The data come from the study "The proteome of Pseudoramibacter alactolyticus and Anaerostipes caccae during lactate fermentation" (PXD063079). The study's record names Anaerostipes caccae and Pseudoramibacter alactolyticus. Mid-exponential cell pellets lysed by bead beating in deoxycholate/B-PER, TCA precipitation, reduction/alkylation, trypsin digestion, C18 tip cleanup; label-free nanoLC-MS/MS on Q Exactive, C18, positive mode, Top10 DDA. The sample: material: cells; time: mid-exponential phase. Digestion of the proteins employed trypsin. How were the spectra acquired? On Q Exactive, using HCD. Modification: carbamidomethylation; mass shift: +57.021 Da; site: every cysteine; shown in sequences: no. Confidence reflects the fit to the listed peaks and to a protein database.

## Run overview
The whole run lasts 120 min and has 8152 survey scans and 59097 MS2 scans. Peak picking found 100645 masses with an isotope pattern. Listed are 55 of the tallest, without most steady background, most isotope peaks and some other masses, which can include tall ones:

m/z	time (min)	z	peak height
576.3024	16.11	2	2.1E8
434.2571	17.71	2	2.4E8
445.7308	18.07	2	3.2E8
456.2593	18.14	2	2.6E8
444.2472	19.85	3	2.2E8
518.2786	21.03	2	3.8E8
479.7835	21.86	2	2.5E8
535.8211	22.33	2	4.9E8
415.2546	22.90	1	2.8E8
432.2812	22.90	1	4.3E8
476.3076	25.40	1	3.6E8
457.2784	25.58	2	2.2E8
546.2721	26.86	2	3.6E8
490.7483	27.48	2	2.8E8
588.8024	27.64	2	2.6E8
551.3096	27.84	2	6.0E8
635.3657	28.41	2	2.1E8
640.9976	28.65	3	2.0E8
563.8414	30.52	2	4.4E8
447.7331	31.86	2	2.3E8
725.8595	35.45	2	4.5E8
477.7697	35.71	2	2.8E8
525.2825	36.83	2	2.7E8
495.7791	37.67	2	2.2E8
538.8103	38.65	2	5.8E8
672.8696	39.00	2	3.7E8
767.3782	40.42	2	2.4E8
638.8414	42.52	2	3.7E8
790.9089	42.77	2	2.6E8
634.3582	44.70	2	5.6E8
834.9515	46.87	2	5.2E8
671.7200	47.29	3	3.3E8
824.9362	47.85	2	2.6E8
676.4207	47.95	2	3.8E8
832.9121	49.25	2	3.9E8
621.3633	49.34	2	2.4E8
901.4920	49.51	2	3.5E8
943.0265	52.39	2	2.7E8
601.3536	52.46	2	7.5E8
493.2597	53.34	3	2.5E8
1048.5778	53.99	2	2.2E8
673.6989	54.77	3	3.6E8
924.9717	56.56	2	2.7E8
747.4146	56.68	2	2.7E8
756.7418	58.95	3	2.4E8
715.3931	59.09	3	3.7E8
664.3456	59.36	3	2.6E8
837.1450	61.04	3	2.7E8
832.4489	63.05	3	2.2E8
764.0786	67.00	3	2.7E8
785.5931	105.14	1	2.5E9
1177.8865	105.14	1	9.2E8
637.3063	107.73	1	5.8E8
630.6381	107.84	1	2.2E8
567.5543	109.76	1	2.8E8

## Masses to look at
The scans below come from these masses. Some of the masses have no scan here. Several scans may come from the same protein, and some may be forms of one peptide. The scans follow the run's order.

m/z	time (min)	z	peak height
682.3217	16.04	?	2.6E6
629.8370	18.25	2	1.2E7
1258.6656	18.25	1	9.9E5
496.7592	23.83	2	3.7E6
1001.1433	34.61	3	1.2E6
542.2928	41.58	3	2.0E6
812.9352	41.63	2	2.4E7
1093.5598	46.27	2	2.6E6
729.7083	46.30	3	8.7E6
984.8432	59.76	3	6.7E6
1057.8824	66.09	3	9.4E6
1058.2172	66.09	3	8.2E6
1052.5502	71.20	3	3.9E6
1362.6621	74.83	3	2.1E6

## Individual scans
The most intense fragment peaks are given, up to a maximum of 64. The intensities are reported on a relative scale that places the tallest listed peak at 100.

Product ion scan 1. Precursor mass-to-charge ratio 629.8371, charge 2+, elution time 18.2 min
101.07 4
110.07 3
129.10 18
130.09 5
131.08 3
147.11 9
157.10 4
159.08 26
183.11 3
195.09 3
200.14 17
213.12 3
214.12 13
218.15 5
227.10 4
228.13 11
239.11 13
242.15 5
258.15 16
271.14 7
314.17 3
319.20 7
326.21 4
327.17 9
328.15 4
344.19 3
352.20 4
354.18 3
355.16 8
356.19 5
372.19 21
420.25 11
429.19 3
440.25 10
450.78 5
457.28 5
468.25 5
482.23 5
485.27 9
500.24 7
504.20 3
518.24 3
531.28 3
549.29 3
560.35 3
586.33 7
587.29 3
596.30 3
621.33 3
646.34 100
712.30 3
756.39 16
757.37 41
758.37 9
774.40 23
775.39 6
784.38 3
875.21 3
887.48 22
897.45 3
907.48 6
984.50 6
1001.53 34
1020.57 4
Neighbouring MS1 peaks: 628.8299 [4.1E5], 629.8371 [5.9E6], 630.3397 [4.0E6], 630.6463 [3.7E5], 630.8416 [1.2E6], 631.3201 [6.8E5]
Peptide: TGVNIQPETTAK
Reliability: secure, 99%
Protein: 4-hydroxy-tetrahydrodipicolinate synthase (dapA, B0M935, Anaerostipes caccae)
Peak labels:
147.11: y1 +K
218.15: y2 +A
319.20: y3 +T
420.25: y4 +T
549.29: y5 +E
646.34: y6 +P
774.40: y7 +Q
887.48: y8 +I
1001.53: y9 +N
159.08: b2 +TG
258.15: b3 +V
372.19: b4 +N
485.27: b5 +I
129.10: y1-H2O
130.09: y1-NH3
200.14: y2-H2O
531.28: y5-H2O
756.39: y7-H2O
757.37: y7-NH3
984.50: y9-NH3
354.18: b4-H2O
355.16: b4-NH3
468.25: b5-NH3
596.30: b6-NH3
131.08: a2
344.19: a4
457.28: a5
621.33: p-NH3^2+
157.10: internal-GV
214.12: internal-VN
227.10: internal-PE
228.13: internal-NI
242.15: internal-IQ
271.14: internal-GVN
328.15: internal-PET
356.19: internal-NIQ
500.24: internal-PETTA
101.07: imm Q

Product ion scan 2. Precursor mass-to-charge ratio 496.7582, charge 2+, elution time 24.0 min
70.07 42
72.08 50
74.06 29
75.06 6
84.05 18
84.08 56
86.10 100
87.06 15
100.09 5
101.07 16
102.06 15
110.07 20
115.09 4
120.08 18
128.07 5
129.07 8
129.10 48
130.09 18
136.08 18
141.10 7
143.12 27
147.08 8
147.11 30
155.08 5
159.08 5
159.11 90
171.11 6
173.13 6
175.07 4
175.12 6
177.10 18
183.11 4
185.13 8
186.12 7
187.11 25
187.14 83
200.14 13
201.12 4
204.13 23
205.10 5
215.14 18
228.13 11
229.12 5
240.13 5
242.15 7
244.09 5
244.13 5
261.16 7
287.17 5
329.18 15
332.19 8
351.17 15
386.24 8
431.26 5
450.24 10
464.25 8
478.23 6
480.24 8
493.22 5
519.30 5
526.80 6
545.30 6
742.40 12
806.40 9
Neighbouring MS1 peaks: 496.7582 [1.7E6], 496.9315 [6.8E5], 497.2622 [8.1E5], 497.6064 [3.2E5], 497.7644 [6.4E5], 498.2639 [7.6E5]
Peptide: SVENIVGM(ox)K
Reliability: probable, 95%
Protein: 4-hydroxy-tetrahydrodipicolinate synthase (dapA, B0M935, Anaerostipes caccae)
Peak labels:
147.11: y1 +K
351.17: y3 +GM(ox)
450.24: y4 +V
806.40: y7 +ENI
187.11: b2 +SV
129.10: y1-H2O
130.09: y1-NH3
287.17: y3-CH4SO
386.24: y4-CH4SO
159.11: a2
72.08: imm V
84.05: imm E-H2O
84.08: imm K-NH3
86.10: imm L/I
87.06: imm N
102.06: imm E
Further peaks fit a co-eluting peptide: SSYVHGVTINVAGGK, 3+, precursor 496.93. Ions: b2 175.07, y2 204.13, y3 261.16, y4 332.19, y5 431.26, y6 545.30

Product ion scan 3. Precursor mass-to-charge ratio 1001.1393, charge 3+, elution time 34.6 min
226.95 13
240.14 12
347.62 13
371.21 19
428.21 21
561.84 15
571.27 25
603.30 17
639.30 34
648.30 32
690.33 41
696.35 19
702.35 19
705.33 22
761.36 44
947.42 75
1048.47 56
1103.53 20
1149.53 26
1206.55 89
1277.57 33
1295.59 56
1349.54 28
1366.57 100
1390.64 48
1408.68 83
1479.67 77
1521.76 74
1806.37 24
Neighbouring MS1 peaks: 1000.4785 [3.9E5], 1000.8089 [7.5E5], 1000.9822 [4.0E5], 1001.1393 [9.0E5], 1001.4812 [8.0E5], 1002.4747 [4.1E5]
Peptide: VIDDQINHGTDSIIICGTTGEASTMSHK picked at isotope +1
Reliability: probable, 90%
Protein: 4-hydroxy-tetrahydrodipicolinate synthase (dapA, B0M935, Anaerostipes caccae)
Peak labels:
371.21: y3 +SHK
603.30: y5 +TM
690.33: y6 +S
761.36: y7 +A
947.42: y9 +GE
1048.47: y10 +T
1149.53: y11 +T
1206.55: y12 +G
1366.57: y13 +C
1479.67: y14 +I
571.27: b5
1295.59: b12
648.30: b12^2+
1408.68: b13 +I
1521.76: b14 +I
1349.54: y13-NH3
1277.57: b12-H2O
639.30: b12-H2O^2+
1390.64: b13-H2O

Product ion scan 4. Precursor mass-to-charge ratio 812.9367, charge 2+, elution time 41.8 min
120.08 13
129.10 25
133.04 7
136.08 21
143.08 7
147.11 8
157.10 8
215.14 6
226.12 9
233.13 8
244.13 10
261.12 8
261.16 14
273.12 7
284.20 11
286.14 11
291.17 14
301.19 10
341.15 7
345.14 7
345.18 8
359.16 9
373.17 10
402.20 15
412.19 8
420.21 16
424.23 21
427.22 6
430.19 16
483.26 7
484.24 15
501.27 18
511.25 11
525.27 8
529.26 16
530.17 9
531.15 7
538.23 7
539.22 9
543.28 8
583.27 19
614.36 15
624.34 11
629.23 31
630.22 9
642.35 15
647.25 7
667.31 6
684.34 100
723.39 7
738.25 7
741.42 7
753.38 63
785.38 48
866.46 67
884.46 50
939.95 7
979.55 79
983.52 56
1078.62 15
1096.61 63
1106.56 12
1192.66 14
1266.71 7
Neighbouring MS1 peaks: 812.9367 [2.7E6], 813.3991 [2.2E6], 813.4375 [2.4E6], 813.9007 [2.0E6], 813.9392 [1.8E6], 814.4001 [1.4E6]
Peptide: VGSDGLLVVTPYYNK
Reliability: secure, 99%
Protein: 4-hydroxy-tetrahydrodipicolinate synthase (dapA, B0M935, Anaerostipes caccae)
Peak labels:
147.11: y1 +K
261.16: y2 +N
684.34: y5 +PYY
785.38: y6 +T
884.46: y7 +V
983.52: y8 +V
1096.61: y9 +L
1266.71: y11 +GL
157.10: b2 +VG
244.13: b3 +S
359.16: b4 +D
529.26: b6 +GL
642.35: b7 +L
741.42: b8 +V
667.31: y5-NH3
483.26: y8-H2O^2+
1192.66: y10-NH3
226.12: b3-H2O
341.15: b4-H2O
511.25: b6-H2O
624.34: b7-H2O
129.10: a2
501.27: a6
614.36: a7
233.13: internal-PY-CO
261.12: internal-PY
284.20: internal-GLL
286.14: internal-DGL
373.17: internal-SDGL
538.23: internal-PYYN
136.08: imm Y
Further peaks fit a co-eluting peptide: ESGCNVIIGLYEGSK, 2+, precursor 813.40. Ions: y3 291.17, y5 583.27, y7 753.38, y8 866.46, y9 979.55, y10 1078.62

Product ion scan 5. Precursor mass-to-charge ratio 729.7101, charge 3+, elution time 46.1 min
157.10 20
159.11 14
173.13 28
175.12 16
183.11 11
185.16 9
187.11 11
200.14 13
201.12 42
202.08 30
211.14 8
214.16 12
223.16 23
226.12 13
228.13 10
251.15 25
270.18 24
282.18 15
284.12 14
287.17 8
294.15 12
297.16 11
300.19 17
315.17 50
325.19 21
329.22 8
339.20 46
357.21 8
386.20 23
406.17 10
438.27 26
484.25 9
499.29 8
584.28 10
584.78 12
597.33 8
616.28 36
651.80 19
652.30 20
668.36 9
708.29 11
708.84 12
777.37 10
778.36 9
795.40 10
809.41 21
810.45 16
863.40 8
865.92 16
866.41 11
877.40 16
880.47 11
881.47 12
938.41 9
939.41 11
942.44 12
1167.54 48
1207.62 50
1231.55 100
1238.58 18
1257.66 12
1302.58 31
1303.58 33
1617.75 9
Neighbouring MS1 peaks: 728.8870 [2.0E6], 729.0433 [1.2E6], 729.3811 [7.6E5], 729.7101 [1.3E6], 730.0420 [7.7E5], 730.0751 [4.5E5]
Peptide: GVISVLSNIAPQETHDMVM(ox)K picked at isotope +2
Reliability: favoured, 80%
Could also be: something else, outside chance, 20%
Protein: 4-hydroxy-tetrahydrodipicolinate synthase (dapA, B0M935, Anaerostipes caccae), if the peptide is right
Peak labels:
294.15: y2 +M(ox)K
877.40: y7
1231.55: y10 +PQE
616.28: y10^2+
1302.58: y11 +A
651.80: y11^2+
157.10: b2 +GV
270.18: b3 +I
357.21: b4 +S
1167.54: y10-CH4SO
1238.58: y11-CH4SO
339.20: b4-H2O
438.27: b5-H2O
329.22: a4
282.18: internal-IAP
297.16: internal-APQ
300.19: internal-VIS
315.17: internal-LSN
386.20: internal-SNIA
652.30: y11^2+ M+1
1303.58: y11 M+1

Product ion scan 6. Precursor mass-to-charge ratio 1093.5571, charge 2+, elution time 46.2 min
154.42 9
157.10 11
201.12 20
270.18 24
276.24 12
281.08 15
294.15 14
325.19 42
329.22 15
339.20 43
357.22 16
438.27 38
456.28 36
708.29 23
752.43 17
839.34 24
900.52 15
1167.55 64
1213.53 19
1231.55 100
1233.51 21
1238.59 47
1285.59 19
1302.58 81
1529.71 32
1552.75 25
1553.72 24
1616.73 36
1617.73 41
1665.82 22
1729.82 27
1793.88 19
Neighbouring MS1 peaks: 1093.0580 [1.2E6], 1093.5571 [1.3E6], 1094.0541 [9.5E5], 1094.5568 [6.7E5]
Peptide: GVISVLSNIAPQETHDMVM(ox)K picked at isotope +1
Reliability: probable, 85%
Could also be: GVISVLSNIAPQETHDM(ox)VMK picked at isotope +1, outside chance, 5%
Too few site-determining ions to place the modification firmly.
Protein: 4-hydroxy-tetrahydrodipicolinate synthase (dapA, B0M935, Anaerostipes caccae)
Peak labels (best match):
294.15: y2 +M(ox)K
1231.55: y10
1302.58: y11 +A
1529.71: y13 +NI
1616.73: y14 +S
1729.82: y15 +L
157.10: b2 +GV
270.18: b3 +I
357.22: b4 +S
456.28: b5 +V
1167.55: y10-CH4SO
1213.53: y10-H2O
1238.59: y11-CH4SO
1552.75: y14-CH4SO
1665.82: y15-CH4SO
339.20: b4-H2O
438.27: b5-H2O
752.43: b8-H2O
329.22: a4
201.12: internal-IS
708.29: internal-PQETHD
1617.73: y14 M+1

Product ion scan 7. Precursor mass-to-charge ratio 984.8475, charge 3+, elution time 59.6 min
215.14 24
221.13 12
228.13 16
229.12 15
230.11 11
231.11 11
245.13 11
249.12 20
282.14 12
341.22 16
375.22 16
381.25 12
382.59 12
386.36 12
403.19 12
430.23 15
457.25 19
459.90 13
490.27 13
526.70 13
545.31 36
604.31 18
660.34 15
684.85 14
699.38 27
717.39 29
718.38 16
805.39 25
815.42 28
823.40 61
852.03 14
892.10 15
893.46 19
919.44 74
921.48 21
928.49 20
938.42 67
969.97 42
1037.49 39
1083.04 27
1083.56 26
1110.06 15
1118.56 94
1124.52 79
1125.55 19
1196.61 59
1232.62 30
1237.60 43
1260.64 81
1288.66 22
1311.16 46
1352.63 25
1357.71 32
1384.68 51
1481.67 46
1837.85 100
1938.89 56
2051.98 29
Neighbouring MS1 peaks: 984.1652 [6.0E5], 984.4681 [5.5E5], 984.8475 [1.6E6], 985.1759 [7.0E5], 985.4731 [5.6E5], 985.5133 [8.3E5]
Peptide: AIFTGAGVALITPMKEDLSVDYDQLER
Reliability: secure, 99%
Protein: 4-hydroxy-tetrahydrodipicolinate synthase (dapA, B0M935, Anaerostipes caccae)
Peak labels:
545.31: y4
660.34: y5 +D
823.40: y6 +Y
938.42: y7 +D
1037.49: y8 +V
1124.52: y9 +S
1237.60: y10 +L
1352.63: y11 +D
1481.67: y12 +E
805.39: y13^2+ +K
1837.85: y15 +PM
919.44: y15^2+
1938.89: y16 +T
969.97: y16^2+
2051.98: y17 +I
1083.04: y18^2+ +L
1118.56: y19^2+ +A
1196.61: y21^2+ +GV
1260.64: y23^2+ +GA
1311.16: y24^2+ +T
1384.68: y25^2+ +F
490.27: b5
717.39: b8 +AGV
403.19: y6-H2O^2+
1110.06: y19-NH3^2+
699.38: b8-H2O
215.14: internal-IT
221.13: internal-FT-CO
228.13: internal-AGV
229.12: internal-DL
230.11: internal-TGA
231.11: internal-FT-H2O
249.12: internal-FT
341.22: internal-GVAL

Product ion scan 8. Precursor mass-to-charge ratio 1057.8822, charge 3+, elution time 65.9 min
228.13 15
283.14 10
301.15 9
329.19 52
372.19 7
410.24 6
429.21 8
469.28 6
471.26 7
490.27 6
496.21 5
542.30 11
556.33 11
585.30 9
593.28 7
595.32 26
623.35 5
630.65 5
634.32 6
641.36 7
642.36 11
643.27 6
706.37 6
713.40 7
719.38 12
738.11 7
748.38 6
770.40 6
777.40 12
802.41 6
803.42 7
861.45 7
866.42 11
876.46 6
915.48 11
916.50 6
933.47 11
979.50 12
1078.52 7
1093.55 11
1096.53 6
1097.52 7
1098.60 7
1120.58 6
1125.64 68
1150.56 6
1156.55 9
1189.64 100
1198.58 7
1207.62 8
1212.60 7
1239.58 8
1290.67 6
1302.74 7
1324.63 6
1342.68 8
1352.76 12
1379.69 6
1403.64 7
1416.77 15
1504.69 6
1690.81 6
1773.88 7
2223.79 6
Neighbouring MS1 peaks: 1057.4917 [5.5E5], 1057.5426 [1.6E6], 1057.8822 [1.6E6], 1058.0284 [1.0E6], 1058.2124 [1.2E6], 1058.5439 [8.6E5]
Peptide: ATQAGLVEYYTSIGNSVNIPIIM(ox)YNIPGR picked at isotope +1
Reliability: probable, 95%
Protein: 4-hydroxy-tetrahydrodipicolinate synthase (dapA, B0M935, Anaerostipes caccae)
Peak labels:
329.19: y3 +PGR
556.33: y5 +NI
719.38: y6 +Y
866.42: y7 +M(ox)
979.50: y8 +I
1189.64: y10 +PI
595.32: y10^2+
1302.74: y11 +I
1416.77: y12 +N
301.15: b3 +ATQ
372.19: b4 +A
429.21: b5 +G
542.30: b6 +L
641.36: b7 +V
770.40: b8 +E
933.47: b9 +Y
1096.53: b10 +Y
1125.64: y10-CH4SO
1352.76: y12-CH4SO
283.14: b3-H2O
623.35: b7-H2O
1078.52: b10-H2O
1379.69: b13-H2O
228.13: internal-NI
471.26: internal-PIIM(ox)
642.36: b7 M+1

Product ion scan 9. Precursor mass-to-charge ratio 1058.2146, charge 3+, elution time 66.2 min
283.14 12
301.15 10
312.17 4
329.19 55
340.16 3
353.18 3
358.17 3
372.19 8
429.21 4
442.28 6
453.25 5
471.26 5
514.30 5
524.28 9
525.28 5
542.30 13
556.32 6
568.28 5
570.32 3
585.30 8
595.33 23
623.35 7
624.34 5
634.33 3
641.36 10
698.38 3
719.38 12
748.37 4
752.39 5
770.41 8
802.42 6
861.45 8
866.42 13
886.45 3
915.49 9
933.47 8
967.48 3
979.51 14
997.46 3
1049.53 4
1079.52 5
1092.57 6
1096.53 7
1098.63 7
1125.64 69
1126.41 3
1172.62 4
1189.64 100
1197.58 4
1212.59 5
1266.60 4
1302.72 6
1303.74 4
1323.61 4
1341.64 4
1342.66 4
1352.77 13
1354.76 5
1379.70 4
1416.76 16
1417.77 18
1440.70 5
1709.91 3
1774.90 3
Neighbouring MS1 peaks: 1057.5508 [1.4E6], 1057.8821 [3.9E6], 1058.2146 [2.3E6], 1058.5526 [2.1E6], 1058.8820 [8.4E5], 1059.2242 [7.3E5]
Peptide: ATQAGLVEYYTSIGNSVNIPIIM(ox)YNIPGR picked at isotope +2
Reliability: favoured, 75%
Could also be: ATQAGLVEYYTSIGN(deam)SVNIPIIM(ox)YNIPGR picked at isotope +1, outside chance, 15%; ATQAGLVEYYTSIGNSVN(deam)IPIIM(ox)YNIPGR picked at isotope +1, outside chance, 5%
The extra dalton could be deamidation or an isotope peak.
Protein: 4-hydroxy-tetrahydrodipicolinate synthase (dapA, B0M935, Anaerostipes caccae)
Peak labels (best match):
329.19: y3 +PGR
442.28: y4 +I
556.32: y5 +N
719.38: y6 +Y
866.42: y7 +M(ox)
979.51: y8 +I
1092.57: y9 +I
1189.64: y10 +P
595.33: y10^2+
1302.72: y11 +I
1416.76: y12 +N
301.15: b3 +ATQ
372.19: b4 +A
429.21: b5 +G
542.30: b6 +L
641.36: b7 +V
770.41: b8 +E
933.47: b9 +Y
1096.53: b10 +Y
1197.58: b11 +T
312.17: y3-NH3
802.42: y7-CH4SO
1125.64: y10-CH4SO
1172.62: y10-NH3
1352.77: y12-CH4SO
283.14: b3-H2O
524.28: b6-H2O
623.35: b7-H2O
624.34: b7-NH3
752.39: b8-H2O
1079.52: b10-NH3
1266.60: b12-H2O
1379.70: b13-H2O
514.30: a6
358.17: internal-TQAG
471.26: internal-PIIM(ox)
634.33: internal-PIIM(ox)Y
748.37: internal-PIIM(ox)YN
1417.77: y12 M+1

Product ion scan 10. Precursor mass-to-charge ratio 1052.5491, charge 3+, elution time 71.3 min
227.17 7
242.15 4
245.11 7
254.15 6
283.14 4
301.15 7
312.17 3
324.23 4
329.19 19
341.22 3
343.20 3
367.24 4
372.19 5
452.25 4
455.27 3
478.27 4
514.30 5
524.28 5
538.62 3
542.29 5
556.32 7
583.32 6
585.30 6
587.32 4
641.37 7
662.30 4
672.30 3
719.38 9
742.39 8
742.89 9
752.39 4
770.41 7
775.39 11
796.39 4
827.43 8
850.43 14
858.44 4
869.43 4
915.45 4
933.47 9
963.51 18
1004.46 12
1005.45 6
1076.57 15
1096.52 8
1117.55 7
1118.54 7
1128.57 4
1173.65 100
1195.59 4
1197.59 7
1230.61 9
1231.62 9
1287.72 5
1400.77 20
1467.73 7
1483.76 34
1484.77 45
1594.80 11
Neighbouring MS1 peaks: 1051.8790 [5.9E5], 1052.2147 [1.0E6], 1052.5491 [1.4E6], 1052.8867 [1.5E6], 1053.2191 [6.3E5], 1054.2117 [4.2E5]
Peptide: ATQAGLVEYYTSIGNSVNIPIIMYNIPGR picked at isotope +1
Reliability: probable, 95%
Could also be: ATQAGLVEYYTSIGN(deam)SVNIPIIMYNIPGR, outside chance, 5%
The extra dalton could be deamidation or an isotope peak.
Protein: 4-hydroxy-tetrahydrodipicolinate synthase (dapA, B0M935, Anaerostipes caccae)
Peak labels (best match):
329.19: y3 +PGR
556.32: y5 +NI
719.38: y6 +Y
850.43: y7 +M
963.51: y8 +I
1173.65: y10 +PI
587.32: y10^2+
1400.77: y12 +NI
301.15: b3 +ATQ
372.19: b4 +A
542.29: b6 +GL
641.37: b7 +V
770.41: b8 +E
933.47: b9 +Y
1096.52: b10 +Y
1197.59: b11 +T
312.17: y3-NH3
283.14: b3-H2O
524.28: b6-H2O
752.39: b8-H2O
915.45: b9-H2O
514.30: a6
227.17: internal-II
242.15: internal-AGL
324.23: internal-IPI
341.22: internal-AGLV
455.27: internal-PIIM

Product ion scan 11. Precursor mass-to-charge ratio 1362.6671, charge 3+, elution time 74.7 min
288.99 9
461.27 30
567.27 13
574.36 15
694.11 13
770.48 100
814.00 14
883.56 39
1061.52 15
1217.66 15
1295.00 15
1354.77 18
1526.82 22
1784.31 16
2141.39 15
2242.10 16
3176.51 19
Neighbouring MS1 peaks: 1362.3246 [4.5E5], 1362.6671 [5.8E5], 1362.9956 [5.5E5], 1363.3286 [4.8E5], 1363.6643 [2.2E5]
Peptide: EASGNLSQVADALYLTDGELDM(ox)YSGNDDQILPVLSLGGK picked at isotope +1
Reliability: outside chance, 35%
Could also be: EASGNLSQVADALYLTDGELDM(ox)YSGN(deam)DDQILPVLSLGGK, outside chance, 25%; something else, uncertain, 40%
The extra dalton could be deamidation or an isotope peak.
Protein: 4-hydroxy-tetrahydrodipicolinate synthase (dapA, B0M935, Anaerostipes caccae), if the peptide is right
Peak labels (best match):
461.27: y5
574.36: y6 +L
770.48: y8 +PV
883.56: y9 +L
1354.77: y13

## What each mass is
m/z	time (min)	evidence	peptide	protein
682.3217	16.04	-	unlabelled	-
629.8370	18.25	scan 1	TGVNIQPETTAK	dapA
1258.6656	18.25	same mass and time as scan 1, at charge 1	TGVNIQPETTAK	dapA
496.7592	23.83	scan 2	SVENIVGM(ox)K	dapA
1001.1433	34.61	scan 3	VIDDQINHGTDSIIICGTTGEASTMSHK picked at isotope +1	dapA
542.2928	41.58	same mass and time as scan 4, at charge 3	VGSDGLLVVTPYYNK	dapA
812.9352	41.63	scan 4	VGSDGLLVVTPYYNK	dapA
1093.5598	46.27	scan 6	GVISVLSNIAPQETHDMVM(ox)K picked at isotope +1 (site uncertain)	dapA
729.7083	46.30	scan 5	GVISVLSNIAPQETHDMVM(ox)K picked at isotope +2 (uncertain)	dapA, if the peptide is right
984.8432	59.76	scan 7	AIFTGAGVALITPMKEDLSVDYDQLER	dapA
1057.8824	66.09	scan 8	ATQAGLVEYYTSIGNSVNIPIIM(ox)YNIPGR picked at isotope +1	dapA
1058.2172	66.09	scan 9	ATQAGLVEYYTSIGNSVNIPIIM(ox)YNIPGR picked at isotope +2 (uncertain)	dapA
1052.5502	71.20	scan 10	ATQAGLVEYYTSIGNSVNIPIIMYNIPGR picked at isotope +1	dapA
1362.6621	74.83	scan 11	EASGNLSQVADALYLTDGELDM(ox)YSGNDDQILPVLSLGGK picked at isotope +1 (only a guess)	dapA, if the peptide is right

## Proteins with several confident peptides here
- Scans 1, 2, 3, 4, 6, 7, 8, 9 and 10: 7 peptides of 4-hydroxy-tetrahydrodipicolinate synthase (dapA, B0M935, Anaerostipes caccae). These scans cover residues 4-58, 99-154, 158-166 and 206-225 of its 296 residues. Scans 5 and 11 may belong here too.